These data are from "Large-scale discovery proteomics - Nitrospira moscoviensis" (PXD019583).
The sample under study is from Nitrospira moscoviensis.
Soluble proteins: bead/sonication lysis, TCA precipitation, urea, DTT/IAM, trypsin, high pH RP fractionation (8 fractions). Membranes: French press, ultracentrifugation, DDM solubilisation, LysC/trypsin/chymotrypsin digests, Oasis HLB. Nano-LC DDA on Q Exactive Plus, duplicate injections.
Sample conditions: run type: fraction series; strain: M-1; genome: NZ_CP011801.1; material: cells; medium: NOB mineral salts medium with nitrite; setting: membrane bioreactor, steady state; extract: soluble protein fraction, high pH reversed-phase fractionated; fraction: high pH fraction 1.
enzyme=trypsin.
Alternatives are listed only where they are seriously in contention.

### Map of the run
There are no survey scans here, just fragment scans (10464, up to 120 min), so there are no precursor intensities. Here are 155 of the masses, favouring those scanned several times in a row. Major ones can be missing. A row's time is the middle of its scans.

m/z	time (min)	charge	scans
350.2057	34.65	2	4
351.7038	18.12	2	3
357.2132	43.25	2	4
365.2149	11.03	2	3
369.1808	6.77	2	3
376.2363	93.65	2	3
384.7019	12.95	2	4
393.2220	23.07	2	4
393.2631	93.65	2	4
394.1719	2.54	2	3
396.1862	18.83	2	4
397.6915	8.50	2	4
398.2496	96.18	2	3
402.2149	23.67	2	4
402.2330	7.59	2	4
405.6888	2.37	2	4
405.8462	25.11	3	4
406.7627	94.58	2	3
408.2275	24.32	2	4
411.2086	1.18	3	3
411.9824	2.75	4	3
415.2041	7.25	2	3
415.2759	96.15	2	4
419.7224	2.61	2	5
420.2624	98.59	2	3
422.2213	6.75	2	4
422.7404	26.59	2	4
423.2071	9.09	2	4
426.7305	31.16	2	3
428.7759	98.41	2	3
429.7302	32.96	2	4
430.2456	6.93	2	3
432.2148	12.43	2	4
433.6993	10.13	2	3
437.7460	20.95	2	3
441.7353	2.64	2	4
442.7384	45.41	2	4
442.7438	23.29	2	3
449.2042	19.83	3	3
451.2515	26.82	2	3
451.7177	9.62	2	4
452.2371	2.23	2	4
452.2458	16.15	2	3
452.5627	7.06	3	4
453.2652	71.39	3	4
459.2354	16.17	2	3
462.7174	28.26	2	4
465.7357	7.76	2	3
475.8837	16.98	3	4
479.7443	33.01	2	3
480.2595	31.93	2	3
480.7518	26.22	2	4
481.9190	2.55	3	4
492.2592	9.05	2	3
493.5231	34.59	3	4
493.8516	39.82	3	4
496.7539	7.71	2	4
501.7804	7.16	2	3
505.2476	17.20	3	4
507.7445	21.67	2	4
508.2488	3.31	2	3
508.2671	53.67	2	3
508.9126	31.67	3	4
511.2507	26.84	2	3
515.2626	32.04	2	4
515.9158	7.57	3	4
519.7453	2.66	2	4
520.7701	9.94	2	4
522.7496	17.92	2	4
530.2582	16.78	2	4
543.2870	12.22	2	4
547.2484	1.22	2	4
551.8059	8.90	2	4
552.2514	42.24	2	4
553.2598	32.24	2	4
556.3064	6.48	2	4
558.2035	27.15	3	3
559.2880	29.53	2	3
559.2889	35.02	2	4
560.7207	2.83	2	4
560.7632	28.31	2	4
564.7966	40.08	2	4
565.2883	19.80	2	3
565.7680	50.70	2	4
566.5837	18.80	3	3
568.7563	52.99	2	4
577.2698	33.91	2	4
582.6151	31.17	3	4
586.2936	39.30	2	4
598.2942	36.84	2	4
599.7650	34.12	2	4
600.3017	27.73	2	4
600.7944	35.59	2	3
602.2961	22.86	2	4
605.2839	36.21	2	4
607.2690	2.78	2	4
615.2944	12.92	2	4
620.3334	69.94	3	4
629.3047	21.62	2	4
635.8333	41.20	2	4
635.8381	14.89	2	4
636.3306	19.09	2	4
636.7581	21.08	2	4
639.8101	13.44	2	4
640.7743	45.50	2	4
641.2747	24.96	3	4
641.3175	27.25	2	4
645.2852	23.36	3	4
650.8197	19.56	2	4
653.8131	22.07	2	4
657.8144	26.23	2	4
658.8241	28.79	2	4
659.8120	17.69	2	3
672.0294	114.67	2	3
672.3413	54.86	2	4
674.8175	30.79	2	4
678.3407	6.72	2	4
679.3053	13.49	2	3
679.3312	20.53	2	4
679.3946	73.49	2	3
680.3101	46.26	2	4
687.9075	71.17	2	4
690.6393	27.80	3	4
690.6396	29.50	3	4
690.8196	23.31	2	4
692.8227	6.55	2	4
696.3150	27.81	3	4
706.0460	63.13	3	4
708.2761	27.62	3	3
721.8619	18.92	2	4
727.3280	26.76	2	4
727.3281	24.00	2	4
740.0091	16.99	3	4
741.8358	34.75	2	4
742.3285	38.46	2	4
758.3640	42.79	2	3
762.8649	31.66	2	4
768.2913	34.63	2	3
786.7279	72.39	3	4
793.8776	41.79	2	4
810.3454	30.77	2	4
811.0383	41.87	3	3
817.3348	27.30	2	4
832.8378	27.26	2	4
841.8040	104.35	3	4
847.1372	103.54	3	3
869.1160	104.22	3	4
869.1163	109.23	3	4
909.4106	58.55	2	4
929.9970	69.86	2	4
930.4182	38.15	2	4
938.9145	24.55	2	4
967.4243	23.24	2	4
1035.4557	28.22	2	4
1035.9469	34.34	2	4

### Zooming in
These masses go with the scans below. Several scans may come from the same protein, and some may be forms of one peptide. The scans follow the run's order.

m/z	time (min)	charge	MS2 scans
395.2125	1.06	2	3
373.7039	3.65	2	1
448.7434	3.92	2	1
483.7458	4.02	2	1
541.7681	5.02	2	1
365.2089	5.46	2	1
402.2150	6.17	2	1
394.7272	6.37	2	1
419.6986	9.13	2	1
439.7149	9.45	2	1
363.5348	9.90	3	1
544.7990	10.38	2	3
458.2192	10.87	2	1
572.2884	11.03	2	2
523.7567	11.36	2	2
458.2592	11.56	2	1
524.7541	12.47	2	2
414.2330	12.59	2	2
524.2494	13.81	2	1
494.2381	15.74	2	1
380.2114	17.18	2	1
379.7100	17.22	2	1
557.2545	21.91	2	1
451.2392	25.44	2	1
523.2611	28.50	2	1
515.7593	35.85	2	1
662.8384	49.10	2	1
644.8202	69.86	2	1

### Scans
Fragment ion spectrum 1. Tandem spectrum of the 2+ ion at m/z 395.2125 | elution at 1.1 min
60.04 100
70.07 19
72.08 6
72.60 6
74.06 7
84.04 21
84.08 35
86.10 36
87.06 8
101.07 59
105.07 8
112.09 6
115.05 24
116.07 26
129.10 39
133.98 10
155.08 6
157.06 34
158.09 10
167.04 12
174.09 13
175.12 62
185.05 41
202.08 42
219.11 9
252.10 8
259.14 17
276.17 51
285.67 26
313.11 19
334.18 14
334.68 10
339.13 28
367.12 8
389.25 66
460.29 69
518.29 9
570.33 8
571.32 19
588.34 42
What it could be:
#1 SNQALTR | 0.99
Ions assigned: y1+ +R 175.12, y2+ +T 276.17, y3+ +L 389.25, y4+ +A 460.29, y5+ +Q 588.34, b2+ +SN 202.08, y1-NH3+ 158.09, y2-NH3+ 259.14, y5-H2O+ 570.33, y5-NH3+ 571.32, y5-H2O++ 285.67, b2-NH3+ 185.05, b3-NH3+ 313.11, a1+ 60.04, a2+ 174.09, imm T 74.06, imm Q-NH3 84.04, imm L/I 86.10, imm N 87.06, imm Q 101.07, imm R-NH3 112.09

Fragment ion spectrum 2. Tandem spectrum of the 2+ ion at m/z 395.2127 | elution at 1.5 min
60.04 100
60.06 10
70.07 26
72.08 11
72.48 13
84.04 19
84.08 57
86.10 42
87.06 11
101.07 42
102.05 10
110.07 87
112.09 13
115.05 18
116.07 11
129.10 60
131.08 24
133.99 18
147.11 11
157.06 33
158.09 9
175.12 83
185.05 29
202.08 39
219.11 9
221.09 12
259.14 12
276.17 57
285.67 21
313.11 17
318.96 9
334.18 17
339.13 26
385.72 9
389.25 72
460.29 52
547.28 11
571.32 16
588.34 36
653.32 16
The same precursor as scan 1 and at about the same time. Recurring here: scan 1's b2+, y1+, y2+, y3+, y4+ and y5+.
What it could be:
#1 SNQALTR | 0.99
Ions assigned: y1+ +R 175.12, y2+ +T 276.17, y3+ +L 389.25, y4+ +A 460.29, y5+ +Q 588.34, b2+ +SN 202.08, y1-NH3+ 158.09, y2-NH3+ 259.14, y5-NH3+ 571.32, y5-H2O++ 285.67, b2-NH3+ 185.05, b3-NH3+ 313.11, a1+ 60.04, imm Q-NH3 84.04, imm L/I 86.10, imm N 87.06, imm Q 101.07, imm R-NH3 112.09

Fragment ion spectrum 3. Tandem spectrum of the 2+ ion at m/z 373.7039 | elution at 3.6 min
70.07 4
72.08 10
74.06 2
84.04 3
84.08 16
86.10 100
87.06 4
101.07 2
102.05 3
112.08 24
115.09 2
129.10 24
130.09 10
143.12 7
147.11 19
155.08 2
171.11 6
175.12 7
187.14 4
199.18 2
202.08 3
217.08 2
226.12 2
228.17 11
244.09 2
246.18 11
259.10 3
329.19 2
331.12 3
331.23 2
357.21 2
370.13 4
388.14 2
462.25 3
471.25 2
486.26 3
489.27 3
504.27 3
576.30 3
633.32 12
What it could be:
#1 LGNSEVK | 0.90
Ions assigned: y1+ +K 147.11, y2+ +V 246.18, y4+ +SE 462.25, y5+ +N 576.30, y6+ +G 633.32, b2+ +LG 171.11, y1-H2O+ 129.10, y1-NH3+ 130.09, y2-H2O+ 228.17, y3-H2O+ 357.21, a2+ 143.12, internal NS 202.08, internal SE 217.08, internal GNS 259.10, internal NSE 331.12, internal GNSE 388.14, imm V 72.08, imm E-H2O 84.04, imm K-NH3 84.08, imm L/I 86.10, imm N 87.06, imm E 102.05

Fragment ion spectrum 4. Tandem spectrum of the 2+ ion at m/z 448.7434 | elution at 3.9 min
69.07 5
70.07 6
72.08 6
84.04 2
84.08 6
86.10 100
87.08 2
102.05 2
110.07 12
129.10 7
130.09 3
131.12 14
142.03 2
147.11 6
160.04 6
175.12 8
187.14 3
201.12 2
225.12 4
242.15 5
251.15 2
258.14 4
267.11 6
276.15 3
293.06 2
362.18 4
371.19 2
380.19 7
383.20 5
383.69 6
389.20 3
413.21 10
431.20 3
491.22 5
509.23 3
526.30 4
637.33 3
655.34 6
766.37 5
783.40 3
What it could be:
#1 IQEIHEK | 0.99
Ions assigned: y1+ +K 147.11, y2+ +E 276.15, y3+ +H 413.21, y4+ +I 526.30, y5+ +E 655.34, y6+ +Q 783.40, b2+ +IQ 242.15, b3+ +E 371.19, y1-H2O+ 129.10, y1-NH3+ 130.09, y2-H2O+ 258.14, y5-H2O+ 637.33, y6-NH3+ 766.37, y6-H2O++ 383.20, y6-NH3++ 383.69, b2-NH3+ 225.12, internal IH 251.15, internal HE 267.11, internal EIH-H2O 362.18, internal EIH 380.19, internal EIHE 509.23, imm E-H2O 84.04, imm K-NH3 84.08, imm L/I 86.10, imm E 102.05, imm H 110.07

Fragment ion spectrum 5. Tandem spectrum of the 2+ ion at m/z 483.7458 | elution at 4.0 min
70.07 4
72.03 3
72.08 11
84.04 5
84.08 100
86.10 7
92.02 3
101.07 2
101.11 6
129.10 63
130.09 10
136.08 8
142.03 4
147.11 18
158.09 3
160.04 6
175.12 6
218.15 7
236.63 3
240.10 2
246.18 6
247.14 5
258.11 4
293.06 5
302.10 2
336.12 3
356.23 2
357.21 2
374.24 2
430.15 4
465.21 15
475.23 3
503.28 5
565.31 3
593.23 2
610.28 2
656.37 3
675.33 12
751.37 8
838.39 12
What it could be:
#1 KYGDEQVK | 0.99
Ions assigned: y1+ +K 147.11, y2+ +V 246.18, y3+ +Q 374.24, y4+ +E 503.28, y6+ +GD 675.33, y7+ +Y 838.39, y1-H2O+ 129.10, y1-NH3+ 130.09, y3-H2O+ 356.23, y3-NH3+ 357.21, a1+ 101.11, precursor-NH3++ 475.23, internal GDE 302.10, internal YGD 336.12, internal GDEQ 430.15, imm V 72.08, imm E-H2O 84.04, imm K-NH3 84.08, imm Q 101.07, imm Y 136.08

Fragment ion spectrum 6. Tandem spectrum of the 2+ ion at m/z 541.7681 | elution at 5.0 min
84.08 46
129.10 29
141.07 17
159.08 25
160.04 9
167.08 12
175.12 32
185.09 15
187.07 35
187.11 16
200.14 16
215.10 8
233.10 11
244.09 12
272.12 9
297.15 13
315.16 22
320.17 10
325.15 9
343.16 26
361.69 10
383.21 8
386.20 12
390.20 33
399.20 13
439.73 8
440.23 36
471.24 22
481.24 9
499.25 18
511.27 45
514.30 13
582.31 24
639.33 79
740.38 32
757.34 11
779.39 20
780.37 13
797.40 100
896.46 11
What it could be:
#1 ADVGTGAAGHAR | 0.99
Ions assigned: y1+ +R 175.12, y3+ +HA 383.21, y4+ +G 440.23, y5+ +A 511.27, y6+ +A 582.31, y7+ +G 639.33, y7++ 320.17, y8+ +T 740.38, y9+ +G 797.40, y9++ 399.20, y10+ +V 896.46, b2+ +AD 187.07, b4+ +VG 343.16, y8-H2O++ 361.69, y9-H2O+ 779.39, y9-NH3+ 780.37, y9-H2O++ 390.20, y10-H2O++ 439.73, b4-H2O+ 325.15, a2+ 159.08, a4+ 315.16, internal DV-CO 187.11, internal DV 215.10, internal DVG 272.12

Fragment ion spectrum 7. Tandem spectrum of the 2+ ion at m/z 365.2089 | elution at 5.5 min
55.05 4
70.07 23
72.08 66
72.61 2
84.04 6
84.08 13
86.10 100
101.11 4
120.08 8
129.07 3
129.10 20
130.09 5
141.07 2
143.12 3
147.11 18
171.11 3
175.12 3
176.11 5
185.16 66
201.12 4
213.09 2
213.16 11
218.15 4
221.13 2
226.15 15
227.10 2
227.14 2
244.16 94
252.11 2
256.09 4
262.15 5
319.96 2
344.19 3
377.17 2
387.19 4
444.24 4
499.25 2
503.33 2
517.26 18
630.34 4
What it could be:
#1 VIGTDPK | 0.65
Ions assigned: y1+ +K 147.11, y2+ +P 244.16, y5+ +GTD 517.26, y6+ +I 630.34, b2+ +VI 213.16, y1-H2O+ 129.10, y1-NH3+ 130.09, y2-H2O+ 226.15, y2-NH3+ 227.14, y5-H2O+ 499.25, a2+ 185.16, internal IG-CO 143.12, internal IG 171.11, internal DP 213.09, internal IGTD 387.19, imm P 70.07, imm V 72.08, imm K-NH3 84.08, imm L/I 86.10, imm K 101.11

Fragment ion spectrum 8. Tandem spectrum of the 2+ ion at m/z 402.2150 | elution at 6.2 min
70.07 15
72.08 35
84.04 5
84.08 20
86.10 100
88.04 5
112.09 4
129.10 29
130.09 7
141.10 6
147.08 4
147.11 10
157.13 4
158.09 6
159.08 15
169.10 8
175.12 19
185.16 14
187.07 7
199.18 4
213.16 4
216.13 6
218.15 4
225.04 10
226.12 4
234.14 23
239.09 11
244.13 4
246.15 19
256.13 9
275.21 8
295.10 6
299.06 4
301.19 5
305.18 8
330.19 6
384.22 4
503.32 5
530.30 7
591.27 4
What it could be: no reliable match

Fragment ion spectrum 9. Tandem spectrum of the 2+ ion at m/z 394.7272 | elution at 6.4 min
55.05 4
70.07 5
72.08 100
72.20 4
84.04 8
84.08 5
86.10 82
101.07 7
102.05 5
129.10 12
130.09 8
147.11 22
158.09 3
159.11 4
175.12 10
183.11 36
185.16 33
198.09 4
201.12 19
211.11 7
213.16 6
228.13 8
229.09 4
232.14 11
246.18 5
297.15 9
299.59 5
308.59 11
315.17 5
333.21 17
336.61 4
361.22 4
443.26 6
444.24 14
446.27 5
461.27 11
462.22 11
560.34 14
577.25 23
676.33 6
What it could be:
#1 EVVQSVK | 0.99
Ions assigned: y1+ +K 147.11, y2+ +V 246.18, y3+ +S 333.21, y4+ +Q 461.27, y5+ +V 560.34, y1-H2O+ 129.10, y1-NH3+ 130.09, y4-H2O+ 443.26, y4-NH3+ 444.24, b2-H2O+ 211.11, a1+ 102.05, a2+ 201.12, internal VQ 228.13, internal VQS-H2O 297.15, internal VQS 315.17, imm V 72.08, imm E-H2O 84.04, imm K-NH3 84.08, imm Q 101.07

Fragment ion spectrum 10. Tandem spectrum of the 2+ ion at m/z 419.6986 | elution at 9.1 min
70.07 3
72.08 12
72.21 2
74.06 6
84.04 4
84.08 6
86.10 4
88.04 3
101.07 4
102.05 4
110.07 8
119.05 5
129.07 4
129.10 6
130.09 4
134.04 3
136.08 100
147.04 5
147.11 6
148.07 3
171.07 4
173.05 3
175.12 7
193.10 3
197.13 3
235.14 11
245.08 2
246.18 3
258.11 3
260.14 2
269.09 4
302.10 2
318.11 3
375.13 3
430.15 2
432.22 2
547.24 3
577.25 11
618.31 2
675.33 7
Compared with scan 5, the neutral mass is about 128.09 Da lighter. Shared peaks include scan 5's y1+, y2+ and y6+.
What it could be:
#1 YGDEQVK | 0.95
Ions assigned: y1+ +K 147.11, y2+ +V 246.18, y5+ +DEQ 618.31, y6+ +G 675.33, y1-H2O+ 129.10, y1-NH3+ 130.09, b3-H2O+ 318.11, a2+ 193.10, internal GD 173.05, internal DE 245.08, internal EQ 258.11, internal GDE 302.10, internal GDEQ 430.15, imm V 72.08, imm E-H2O 84.04, imm K-NH3 84.08, imm D 88.04, imm Q 101.07, imm E 102.05, imm Y 136.08

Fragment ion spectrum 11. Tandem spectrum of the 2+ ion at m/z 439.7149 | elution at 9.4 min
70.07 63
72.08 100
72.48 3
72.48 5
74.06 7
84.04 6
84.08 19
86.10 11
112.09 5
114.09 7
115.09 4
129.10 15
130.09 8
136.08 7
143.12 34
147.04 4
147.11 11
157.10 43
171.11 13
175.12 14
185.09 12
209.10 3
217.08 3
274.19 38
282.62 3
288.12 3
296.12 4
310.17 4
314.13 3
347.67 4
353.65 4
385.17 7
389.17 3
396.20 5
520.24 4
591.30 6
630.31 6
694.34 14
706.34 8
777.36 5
What it could be:
#1 SPPSEAYK | 0.65
Ions assigned: y1+ +K 147.11, y2+ +Y 310.17, y6+ 694.34, y6++ 347.67, y7++ +P 396.20, b2+ +SP 185.09, y1-H2O+ 129.10, y1-NH3+ 130.09, a2+ 157.10, internal SEA 288.12, internal PSE-H2O 296.12, internal PSE 314.13, internal PSEA 385.17, imm P 70.07, imm E-H2O 84.04, imm K-NH3 84.08, imm Y 136.08

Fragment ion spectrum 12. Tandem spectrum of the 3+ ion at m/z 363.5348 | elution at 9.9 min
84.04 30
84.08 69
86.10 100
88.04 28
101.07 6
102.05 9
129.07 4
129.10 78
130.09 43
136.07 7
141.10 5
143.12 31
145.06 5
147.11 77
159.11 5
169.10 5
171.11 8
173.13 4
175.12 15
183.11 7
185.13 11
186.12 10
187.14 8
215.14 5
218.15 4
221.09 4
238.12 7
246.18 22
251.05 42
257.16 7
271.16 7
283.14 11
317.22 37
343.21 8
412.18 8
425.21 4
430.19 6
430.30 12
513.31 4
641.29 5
What it could be:
#1 DGKEQTIAVK | 0.99
Ions assigned: y1+ +K 147.11, y2+ +V 246.18, y3+ +A 317.22, y3++ 159.11, y4+ +I 430.30, b4+ 430.19, y1-H2O+ 129.10, y1-NH3+ 130.09, b3-H2O+ 283.14, b4-H2O+ 412.18, b6-H2O+ 641.29, a1+ 88.04, a2+ 145.06, internal AV-CO 143.12, internal AV 171.11, internal IA 185.13, internal GK 186.12, internal TI-CO 187.14, internal TI 215.14, imm E-H2O 84.04, imm K-NH3 84.08, imm L/I 86.10, imm Q 101.07, imm E 102.05

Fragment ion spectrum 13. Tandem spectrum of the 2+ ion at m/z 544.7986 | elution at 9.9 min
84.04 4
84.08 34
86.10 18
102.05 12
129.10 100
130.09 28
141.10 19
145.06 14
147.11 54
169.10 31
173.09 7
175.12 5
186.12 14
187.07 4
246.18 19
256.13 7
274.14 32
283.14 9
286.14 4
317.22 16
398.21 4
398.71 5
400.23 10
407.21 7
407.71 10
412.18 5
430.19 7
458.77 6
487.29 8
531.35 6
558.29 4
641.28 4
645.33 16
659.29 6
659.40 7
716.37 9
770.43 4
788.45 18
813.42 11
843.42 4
The same neutral mass as scan 12, at another charge and at about the same time. Shared peaks include scan 12's b4+, y1+, y2+ and y3+.
What it could be:
#1 DGKEQTIAVK | 0.99
Ions assigned: y1+ +K 147.11, y2+ +V 246.18, y3+ +A 317.22, y5+ +TI 531.35, y6+ +Q 659.40, y7+ +E 788.45, y8++ +K 458.77, y9++ +G 487.29, b4+ 430.19, b6+ +QT 659.29, b8+ +IA 843.42, y1-H2O+ 129.10, y1-NH3+ 130.09, y7-H2O+ 770.43, b3-H2O+ 283.14, b4-H2O+ 412.18, b6-H2O+ 641.28, a2+ 145.06, internal GK 186.12, imm E-H2O 84.04, imm K-NH3 84.08, imm L/I 86.10, imm E 102.05

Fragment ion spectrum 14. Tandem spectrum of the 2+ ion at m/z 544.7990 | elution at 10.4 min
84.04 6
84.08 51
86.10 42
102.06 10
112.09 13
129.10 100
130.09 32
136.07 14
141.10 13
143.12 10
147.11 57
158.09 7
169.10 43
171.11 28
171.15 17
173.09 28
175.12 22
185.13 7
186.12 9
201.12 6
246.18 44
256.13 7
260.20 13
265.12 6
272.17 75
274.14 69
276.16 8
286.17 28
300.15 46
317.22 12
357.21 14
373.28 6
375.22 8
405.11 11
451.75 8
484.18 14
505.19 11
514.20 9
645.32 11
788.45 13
Same precursor as scan 13 and at about the same time. The peaks in common include scan 13's y1+, y2+, y3+ and y7+.
What it could be:
#1 DGKEQTIAVK | 0.90
Ions assigned: y1+ +K 147.11, y2+ +V 246.18, y3+ +A 317.22, y7+ 788.45, y1-H2O+ 129.10, y1-NH3+ 130.09, internal TIA 286.17, imm E-H2O 84.04, imm K-NH3 84.08, imm L/I 86.10, imm E 102.06

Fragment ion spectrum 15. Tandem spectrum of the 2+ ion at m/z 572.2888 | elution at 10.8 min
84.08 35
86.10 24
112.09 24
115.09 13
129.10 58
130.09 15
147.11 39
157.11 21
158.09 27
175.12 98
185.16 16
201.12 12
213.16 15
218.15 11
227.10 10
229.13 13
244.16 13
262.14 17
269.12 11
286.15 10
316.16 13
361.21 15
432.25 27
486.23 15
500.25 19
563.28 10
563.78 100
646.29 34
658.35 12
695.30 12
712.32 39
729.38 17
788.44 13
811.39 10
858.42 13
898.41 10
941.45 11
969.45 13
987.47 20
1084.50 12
What it could be:
#1 REEAPEVSAR | 0.99
Ions assigned: y1+ +R 175.12, y4+ +VSA 432.25, y6+ +PE 658.35, y7+ +A 729.38, y8+ +E 858.42, y9+ +E 987.47, b2+ +RE 286.15, b4+ +EA 486.23, b6+ +PE 712.32, b7+ +V 811.39, b8+ +S 898.41, b9+ +A 969.45, y1-H2O+ 157.11, y1-NH3+ 158.09, y2-NH3+ 229.13, y3-NH3+ 316.16, b2-NH3+ 269.12, b6-NH3+ 695.30, precursor-H2O++ 563.28, precursor-NH3++ 563.78, internal PE 227.10, imm R-NH3 112.09

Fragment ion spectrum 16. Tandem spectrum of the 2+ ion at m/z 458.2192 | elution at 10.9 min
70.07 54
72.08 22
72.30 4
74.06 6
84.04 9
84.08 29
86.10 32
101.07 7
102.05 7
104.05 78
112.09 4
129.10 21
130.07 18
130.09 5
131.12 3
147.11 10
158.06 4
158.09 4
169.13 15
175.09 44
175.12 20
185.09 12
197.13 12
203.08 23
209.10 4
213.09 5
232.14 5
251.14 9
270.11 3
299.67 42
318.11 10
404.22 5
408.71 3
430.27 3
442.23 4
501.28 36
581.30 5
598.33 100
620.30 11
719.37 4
What it could be:
#1 MADPPTQR | 0.95
Ions assigned: y1+ +R 175.12, y3+ +TQ 404.22, y4+ +P 501.28, y4++ 251.14, y5+ +P 598.33, y5++ 299.67, b2+ +MA 203.08, b3+ +D 318.11, y1-NH3+ 158.09, y5-NH3+ 581.30, a2+ 175.09, internal DP-CO 185.09, internal DP 213.09, imm P 70.07, imm T 74.06, imm Q-NH3 84.04, imm Q 101.07, imm M 104.05, imm R-NH3 112.09

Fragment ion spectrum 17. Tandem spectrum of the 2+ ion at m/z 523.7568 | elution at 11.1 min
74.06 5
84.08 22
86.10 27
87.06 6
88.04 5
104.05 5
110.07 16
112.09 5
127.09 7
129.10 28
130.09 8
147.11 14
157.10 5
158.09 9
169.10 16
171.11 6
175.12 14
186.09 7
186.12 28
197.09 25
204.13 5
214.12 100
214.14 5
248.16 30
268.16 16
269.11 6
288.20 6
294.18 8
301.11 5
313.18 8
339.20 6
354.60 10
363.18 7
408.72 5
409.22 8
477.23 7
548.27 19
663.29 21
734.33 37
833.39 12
What it could be:
#1 VNVADANDTK | 0.99
Ions assigned: y1+ +K 147.11, y2+ +T 248.16, y3+ +D 363.18, y4+ +N 477.23, y5+ +A 548.27, y6+ +D 663.29, y7+ +A 734.33, y8+ +V 833.39, b2+ +VN 214.12, b3+ +V 313.18, y1-H2O+ 129.10, y1-NH3+ 130.09, b2-NH3+ 197.09, a2+ 186.12, internal AN-CO 158.09, internal VA 171.11, internal AN 186.09, internal DAN 301.11, imm T 74.06, imm K-NH3 84.08, imm N 87.06, imm D 88.04

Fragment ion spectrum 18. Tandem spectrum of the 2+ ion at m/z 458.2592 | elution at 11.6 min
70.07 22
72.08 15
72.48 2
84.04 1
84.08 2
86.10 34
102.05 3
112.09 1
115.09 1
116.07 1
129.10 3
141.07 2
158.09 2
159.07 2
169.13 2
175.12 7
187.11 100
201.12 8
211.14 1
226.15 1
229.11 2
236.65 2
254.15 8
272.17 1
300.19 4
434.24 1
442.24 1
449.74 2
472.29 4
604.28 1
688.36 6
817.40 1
What it could be: no confident match

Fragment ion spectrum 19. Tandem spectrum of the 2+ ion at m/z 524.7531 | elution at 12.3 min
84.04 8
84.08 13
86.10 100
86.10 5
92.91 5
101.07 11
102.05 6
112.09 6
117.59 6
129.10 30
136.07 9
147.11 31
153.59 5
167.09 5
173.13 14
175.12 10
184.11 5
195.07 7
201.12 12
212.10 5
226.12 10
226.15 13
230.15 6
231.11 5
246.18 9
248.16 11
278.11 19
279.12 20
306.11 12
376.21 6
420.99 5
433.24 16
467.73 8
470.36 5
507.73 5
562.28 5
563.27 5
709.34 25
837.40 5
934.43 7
What it could be:
#1 NPQFEGQTK | 0.99
Ions assigned: y1+ +K 147.11, y2+ +T 248.16, y3+ +Q 376.21, y4+ +G 433.24, y5+ +E 562.28, y6+ +F 709.34, y7+ +Q 837.40, y8++ +P 467.73, b2+ +NP 212.10, y1-H2O+ 129.10, y2-H2O+ 230.15, b2-NH3+ 195.07, a2+ 184.11, imm E-H2O 84.04, imm K-NH3 84.08, imm Q 101.07, imm E 102.05

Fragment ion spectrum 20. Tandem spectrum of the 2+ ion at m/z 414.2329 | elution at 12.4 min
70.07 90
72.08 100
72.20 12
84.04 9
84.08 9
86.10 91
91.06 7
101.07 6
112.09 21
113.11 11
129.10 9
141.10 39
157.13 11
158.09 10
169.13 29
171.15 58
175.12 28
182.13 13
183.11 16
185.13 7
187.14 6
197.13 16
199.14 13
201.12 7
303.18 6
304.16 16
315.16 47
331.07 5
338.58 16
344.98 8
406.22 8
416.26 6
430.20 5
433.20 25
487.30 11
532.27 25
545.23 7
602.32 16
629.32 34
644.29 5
What it could be:
#1 VVPVEER | 0.98
Ions assigned: y1+ +R 175.12, y2+ +E 304.16, y3+ +E 433.20, y4+ +V 532.27, y5+ +P 629.32, y5++ 315.16, b2+ +VV 199.14, y1-NH3+ 158.09, a2+ 171.15, internal VP-CO 169.13, internal VP 197.13, imm P 70.07, imm V 72.08, imm E-H2O 84.04, imm R-NH3 112.09

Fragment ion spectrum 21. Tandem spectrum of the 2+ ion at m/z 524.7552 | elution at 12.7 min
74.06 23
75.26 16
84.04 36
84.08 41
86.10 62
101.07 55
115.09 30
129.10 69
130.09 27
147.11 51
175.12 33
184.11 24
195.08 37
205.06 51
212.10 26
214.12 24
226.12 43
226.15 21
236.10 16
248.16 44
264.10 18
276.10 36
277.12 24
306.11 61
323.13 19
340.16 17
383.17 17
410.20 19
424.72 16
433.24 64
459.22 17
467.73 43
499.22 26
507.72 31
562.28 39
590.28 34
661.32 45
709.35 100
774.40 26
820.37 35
The same precursor as scan 19 and at about the same time. Shared peaks include that scan's b2+, y1+, y2+, y4+, y5+, y6+ and y8++.
What it could be:
#1 NPQFEGQTK | 0.99
Ions assigned: y1+ +K 147.11, y2+ +T 248.16, y4+ +GQ 433.24, y5+ +E 562.28, y6+ +F 709.35, y8++ +PQ 467.73, b2+ +NP 212.10, b3+ +Q 340.16, y1-H2O+ 129.10, y1-NH3+ 130.09, y7-NH3+ 820.37, y7-H2O++ 410.20, y8-NH3++ 459.22, b2-NH3+ 195.08, b3-NH3+ 323.13, a2+ 184.11, imm T 74.06, imm E-H2O 84.04, imm K-NH3 84.08, imm Q 101.07

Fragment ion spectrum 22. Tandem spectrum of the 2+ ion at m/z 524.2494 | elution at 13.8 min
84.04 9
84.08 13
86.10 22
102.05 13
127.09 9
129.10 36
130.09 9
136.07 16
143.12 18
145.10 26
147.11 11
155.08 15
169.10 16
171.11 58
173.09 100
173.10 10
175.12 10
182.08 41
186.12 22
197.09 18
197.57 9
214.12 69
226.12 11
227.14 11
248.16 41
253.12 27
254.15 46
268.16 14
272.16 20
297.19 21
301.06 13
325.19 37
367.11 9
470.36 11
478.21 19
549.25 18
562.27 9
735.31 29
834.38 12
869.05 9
Against scan 17, this peptide measures about 0.99 Da heavier. The peaks in common include that scan's b2+, y1+ and y2+. Shifted by that mass: that scan's y4+ to 478.21, y5+ to 549.25, y7+ to 735.31, y8+ to 834.38.
What it could be:
#1 VNVADAN(+0.98)DTK | 0.95
Ions assigned: y1+ +K 147.11, y2+ +T 248.16, y4+ +N(+0.98)D 478.21, y5+ +A 549.25, y7+ +AD 735.31, y8+ +V 834.38, b2+ +VN 214.12, y1-H2O+ 129.10, y1-NH3+ 130.09, b2-NH3+ 197.09, a2+ 186.12, imm K-NH3 84.08

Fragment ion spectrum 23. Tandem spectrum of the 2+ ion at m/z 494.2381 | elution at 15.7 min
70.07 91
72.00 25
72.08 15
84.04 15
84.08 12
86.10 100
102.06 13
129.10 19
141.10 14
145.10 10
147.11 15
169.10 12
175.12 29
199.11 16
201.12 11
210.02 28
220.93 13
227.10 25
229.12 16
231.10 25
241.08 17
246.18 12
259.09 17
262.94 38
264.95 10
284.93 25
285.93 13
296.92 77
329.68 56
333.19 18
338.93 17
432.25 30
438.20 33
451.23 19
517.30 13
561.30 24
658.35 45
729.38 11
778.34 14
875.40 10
Compared with scan 15, the neutral mass is about 156.10 Da lighter. Shared peaks include that scan's y1+, y4+, y6+ and y7+.
What it could be:
#1 EEAPEVSAR | 0.99
Ions assigned: y1+ +R 175.12, y3+ +SA 333.19, y4+ +V 432.25, y5+ +E 561.30, y6+ +P 658.35, y6++ 329.68, y7+ +A 729.38, b2+ +EE 259.09, b2-H2O+ 241.08, a1+ 102.06, a2+ 231.10, imm P 70.07, imm V 72.08, imm E-H2O 84.04

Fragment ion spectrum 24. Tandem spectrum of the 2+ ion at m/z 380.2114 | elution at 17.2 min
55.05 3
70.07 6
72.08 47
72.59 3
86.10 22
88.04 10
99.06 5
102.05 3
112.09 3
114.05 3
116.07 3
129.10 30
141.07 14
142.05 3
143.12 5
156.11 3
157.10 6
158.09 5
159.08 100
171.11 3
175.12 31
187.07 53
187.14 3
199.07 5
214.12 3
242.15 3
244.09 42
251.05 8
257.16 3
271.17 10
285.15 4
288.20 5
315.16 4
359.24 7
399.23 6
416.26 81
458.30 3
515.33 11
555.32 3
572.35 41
What it could be:
#1 DAGVGAIR selected as M+1 | 0.99
Ions assigned: y1+ +R 175.12, y2+ +I 288.20, y3+ +A 359.24, y4+ +G 416.26, y5+ +V 515.33, y6+ +G 572.35, b2+ +DA 187.07, b3+ +G 244.09, y1-NH3+ 158.09, y2-NH3+ 271.17, y4-NH3+ 399.23, y6-NH3+ 555.32, a1+ 88.04, a2+ 159.08, internal GV-CO 129.10, internal GV 157.10, internal GVG 214.12, internal GAI 242.15, internal AGVG 285.15, imm V 72.08, imm L/I 86.10, imm R-NH3 112.09

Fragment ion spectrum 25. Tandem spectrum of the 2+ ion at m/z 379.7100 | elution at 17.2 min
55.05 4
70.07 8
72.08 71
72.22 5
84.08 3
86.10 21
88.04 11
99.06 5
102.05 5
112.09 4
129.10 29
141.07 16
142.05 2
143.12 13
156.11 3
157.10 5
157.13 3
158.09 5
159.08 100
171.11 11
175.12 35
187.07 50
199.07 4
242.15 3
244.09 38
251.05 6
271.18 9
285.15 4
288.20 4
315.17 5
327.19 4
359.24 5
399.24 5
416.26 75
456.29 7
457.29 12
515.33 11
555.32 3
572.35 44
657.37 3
What it could be:
#1 DAGVGAIR | 0.98
Ions assigned: y1+ +R 175.12, y2+ +I 288.20, y3+ +A 359.24, y4+ +G 416.26, y5+ +V 515.33, y6+ +G 572.35, b2+ +DA 187.07, b3+ +G 244.09, y1-NH3+ 158.09, y2-NH3+ 271.18, y4-NH3+ 399.24, y6-NH3+ 555.32, a1+ 88.04, a2+ 159.08, internal GV-CO 129.10, internal GV 157.10, internal GAI 242.15, internal AGVG 285.15, imm V 72.08, imm L/I 86.10, imm R-NH3 112.09

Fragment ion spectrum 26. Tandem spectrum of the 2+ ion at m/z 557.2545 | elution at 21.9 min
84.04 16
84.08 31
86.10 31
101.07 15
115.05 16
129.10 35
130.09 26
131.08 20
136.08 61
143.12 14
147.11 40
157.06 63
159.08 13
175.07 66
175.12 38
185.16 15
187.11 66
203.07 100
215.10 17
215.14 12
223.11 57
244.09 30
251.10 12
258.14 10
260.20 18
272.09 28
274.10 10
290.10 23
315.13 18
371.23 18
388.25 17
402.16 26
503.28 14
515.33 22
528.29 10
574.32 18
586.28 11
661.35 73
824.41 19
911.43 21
What it could be:
#1 SDSYSADQIK | 0.99
Ions assigned: y1+ +K 147.11, y2+ +I 260.20, y3+ +Q 388.25, y4+ +D 503.28, y5+ +A 574.32, y6+ +S 661.35, y7+ +Y 824.41, y8+ +S 911.43, b2+ +SD 203.07, b3+ +S 290.10, y1-H2O+ 129.10, y1-NH3+ 130.09, y3-NH3+ 371.23, b3-H2O+ 272.09, a2+ 175.07, internal SA-CO 131.08, internal SA 159.08, internal SY-CO 223.11, internal DQ 244.09, internal SY 251.10, internal SAD 274.10, internal ADQ 315.13, internal SADQ 402.16, imm Q-NH3 84.04, imm K-NH3 84.08, imm L/I 86.10, imm Q 101.07, imm Y 136.08

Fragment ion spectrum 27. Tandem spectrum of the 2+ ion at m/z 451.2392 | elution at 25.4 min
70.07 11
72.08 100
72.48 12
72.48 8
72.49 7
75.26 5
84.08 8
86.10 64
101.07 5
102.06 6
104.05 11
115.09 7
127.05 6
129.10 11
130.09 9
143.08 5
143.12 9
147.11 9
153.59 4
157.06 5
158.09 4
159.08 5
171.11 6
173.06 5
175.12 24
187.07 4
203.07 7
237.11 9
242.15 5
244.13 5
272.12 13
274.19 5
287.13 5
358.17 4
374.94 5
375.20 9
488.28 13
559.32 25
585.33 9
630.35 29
What it could be:
#1 GDVAALAER | 0.99
Ions assigned: y1+ +R 175.12, y3+ +AE 375.20, y4+ +L 488.28, y5+ +A 559.32, y6+ +A 630.35, b2+ +GD 173.06, b3+ +V 272.12, y1-NH3+ 158.09, y2-NH3+ 287.13, y3-NH3+ 358.17, a3+ 244.13, internal AA-CO 115.09, internal AA 143.08, internal VA-CO 143.12, internal VA 171.11, internal VAA 242.15, imm V 72.08, imm L/I 86.10, imm E 102.06

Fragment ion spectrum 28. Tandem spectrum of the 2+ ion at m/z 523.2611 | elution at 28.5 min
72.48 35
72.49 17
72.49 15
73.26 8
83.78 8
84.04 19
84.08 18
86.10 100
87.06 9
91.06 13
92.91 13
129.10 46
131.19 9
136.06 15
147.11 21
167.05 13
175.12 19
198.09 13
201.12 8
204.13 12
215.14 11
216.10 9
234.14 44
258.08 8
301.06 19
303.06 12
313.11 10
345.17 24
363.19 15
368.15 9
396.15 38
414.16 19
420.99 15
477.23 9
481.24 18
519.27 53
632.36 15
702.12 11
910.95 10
What it could be:
#1 (-17.03)-QSGGTIGVESK | 0.99
Ions assigned: y1+ +K 147.11, y2+ +S 234.14, y3+ +E 363.19, y5+ +GV 519.27, y6+ +I 632.36, b4+ 313.11, b5+ +T 414.16, y1-H2O+ 129.10, y3-H2O+ 345.17, b5-H2O+ 396.15, a1+ 84.04, internal GGT-H2O 198.09, internal TI 215.14, internal GGT 216.10, imm K-NH3 84.08, imm L/I 86.10

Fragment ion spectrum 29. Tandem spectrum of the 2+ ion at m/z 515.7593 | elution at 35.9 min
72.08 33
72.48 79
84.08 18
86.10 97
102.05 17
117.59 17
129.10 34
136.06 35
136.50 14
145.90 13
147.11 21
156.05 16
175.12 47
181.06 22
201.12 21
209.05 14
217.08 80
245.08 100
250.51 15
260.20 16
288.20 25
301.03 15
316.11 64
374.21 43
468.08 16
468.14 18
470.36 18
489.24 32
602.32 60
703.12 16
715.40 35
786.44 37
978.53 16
What it could be:
#1 DEALLDQAR | 0.99
Ions assigned: y1+ +R 175.12, y3+ +QA 374.21, y4+ +D 489.24, y5+ +L 602.32, y6+ +L 715.40, y7+ +A 786.44, b2+ +DE 245.08, b3+ +A 316.11, a2+ 217.08, imm L/I 86.10, imm E 102.05

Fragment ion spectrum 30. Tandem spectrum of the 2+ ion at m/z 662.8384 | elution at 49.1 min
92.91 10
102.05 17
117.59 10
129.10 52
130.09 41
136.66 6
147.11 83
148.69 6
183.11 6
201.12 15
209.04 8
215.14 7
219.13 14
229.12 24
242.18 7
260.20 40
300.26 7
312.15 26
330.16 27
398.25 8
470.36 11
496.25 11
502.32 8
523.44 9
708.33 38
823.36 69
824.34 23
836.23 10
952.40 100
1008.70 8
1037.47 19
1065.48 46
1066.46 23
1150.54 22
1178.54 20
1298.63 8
What it could be:
#1 (-17.03)-QVREPDDELLK | 0.99
Ions assigned: y1+ +K 147.11, y2+ +L 260.20, y4+ +EL 502.32, b4+ 496.25, b6+ +PD 708.33, b7+ +D 823.36, b8+ +E 952.40, b9+ +L 1065.48, y1-H2O+ 129.10, y1-NH3+ 130.09, y2-H2O+ 242.18, a2+ 183.11, imm E 102.05

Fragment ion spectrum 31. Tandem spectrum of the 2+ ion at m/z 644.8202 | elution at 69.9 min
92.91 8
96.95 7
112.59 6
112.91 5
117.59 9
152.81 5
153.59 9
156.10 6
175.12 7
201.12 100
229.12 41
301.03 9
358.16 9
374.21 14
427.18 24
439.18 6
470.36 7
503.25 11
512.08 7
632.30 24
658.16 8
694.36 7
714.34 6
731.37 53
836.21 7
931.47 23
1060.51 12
What it could be:
#1 DIESIVEEAQR | 0.99
Ions assigned: y1+ +R 175.12, y3+ +AQ 374.21, y4+ +E 503.25, y5+ +E 632.30, y6+ +V 731.37, y8+ +SI 931.47, b2+ +DI 229.12, b3+ +E 358.16, y6-NH3+ 714.34, b4-H2O+ 427.18, a2+ 201.12

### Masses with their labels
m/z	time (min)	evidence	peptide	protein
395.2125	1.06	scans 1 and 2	SNQALTR	proC
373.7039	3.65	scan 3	LGNSEVK	gyrB
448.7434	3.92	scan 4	IQEIHEK	czcA
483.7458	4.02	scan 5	KYGDEQVK	gpmA
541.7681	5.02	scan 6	ADVGTGAAGHAR	histidine kinase (A0A0K2GHM6)
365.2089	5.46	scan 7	VIGTDPK (uncertain)	htrA, if the peptide is right
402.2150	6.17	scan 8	unassigned	-
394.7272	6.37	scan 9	EVVQSVK	czcA
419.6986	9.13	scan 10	YGDEQVK	gpmA
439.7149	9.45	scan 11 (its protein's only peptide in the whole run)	SPPSEAYK (uncertain)	Glycine-zipper-containing OmpA-like membrane domain-containing protein (A0A0K2GD29), if the peptide is right (rests on one peptide)
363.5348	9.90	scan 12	DGKEQTIAVK	htrA
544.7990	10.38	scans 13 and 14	DGKEQTIAVK	htrA
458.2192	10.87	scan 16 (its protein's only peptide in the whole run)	MADPPTQR	DUF3422 domain-containing protein (A0A0K2GH96) (rests on one peptide)
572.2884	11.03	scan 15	REEAPEVSAR	Putative Helicase (C-terminal) (A0A0K2GCZ6)
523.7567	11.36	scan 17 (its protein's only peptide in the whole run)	VNVADANDTK	fabG (rests on one peptide)
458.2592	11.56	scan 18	unassigned	-
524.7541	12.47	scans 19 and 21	NPQFEGQTK	gyrB
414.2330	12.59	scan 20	VVPVEER	proC
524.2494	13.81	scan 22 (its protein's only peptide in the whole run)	VNVADAN(+0.98)DTK	fabG (rests on one peptide)
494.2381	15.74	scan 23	EEAPEVSAR	Putative Helicase (C-terminal) (A0A0K2GCZ6)
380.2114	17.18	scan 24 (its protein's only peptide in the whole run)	DAGVGAIR selected as M+1	anmK (rests on one peptide)
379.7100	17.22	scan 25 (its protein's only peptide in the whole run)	DAGVGAIR	anmK (rests on one peptide)
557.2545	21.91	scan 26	SDSYSADQIK	gyrB
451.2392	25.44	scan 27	GDVAALAER	Putative Helicase (C-terminal) (A0A0K2GCZ6)
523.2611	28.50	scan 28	(-17.03)-QSGGTIGVESK	histidine kinase (A0A0K2GHM6)
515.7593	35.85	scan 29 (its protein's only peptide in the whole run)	DEALLDQAR	Putative UDP-4-amino-4-deoxy-L-arabinose--oxoglutarate aminotransferase (A0A0K2GBA3) (rests on one peptide)
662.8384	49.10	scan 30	(-17.03)-QVREPDDELLK	histidine kinase (A0A0K2GHM6)
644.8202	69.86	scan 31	DIESIVEEAQR	czcA

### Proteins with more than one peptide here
- Scans 1, 2 and 20: 2 peptides of Pyrroline-5-carboxylate reductase (proC, A0A0K2G8X8). These scans cover residues 2-8 and 161-167 of its 272 residues.
- Scans 3, 19, 21 and 26: 3 peptides of DNA gyrase subunit B (gyrB, A0A0K2G792). These scans cover residues 12-21, 337-345 and 348-354 of its 822 residues.
- Scans 4, 9 and 31: 3 peptides of Cation efflux system protein CzcA (czcA, A0A0K2GDU9). These scans cover residues 305-311, 314-320 and 832-842 of its 1055 residues.
- Scans 5 and 10: 2 peptides of 2,3-bisphosphoglycerate-dependent phosphoglycerate mutase (gpmA, A0A0K2G771). These scans cover residues 102-109 of its 201 residues.
- Scans 6, 28 and 30: 3 peptides of histidine kinase (NITMOv2_4074, A0A0K2GHM6). These scans cover residues 614-624, 867-877 and 898-909 of its 1034 residues.
- Scans 15, 23 and 27: 3 peptides of Putative Helicase (C-terminal) (NITMOv2_2415, A0A0K2GCZ6). These scans cover residues 276-285 and 544-552 of its 619 residues.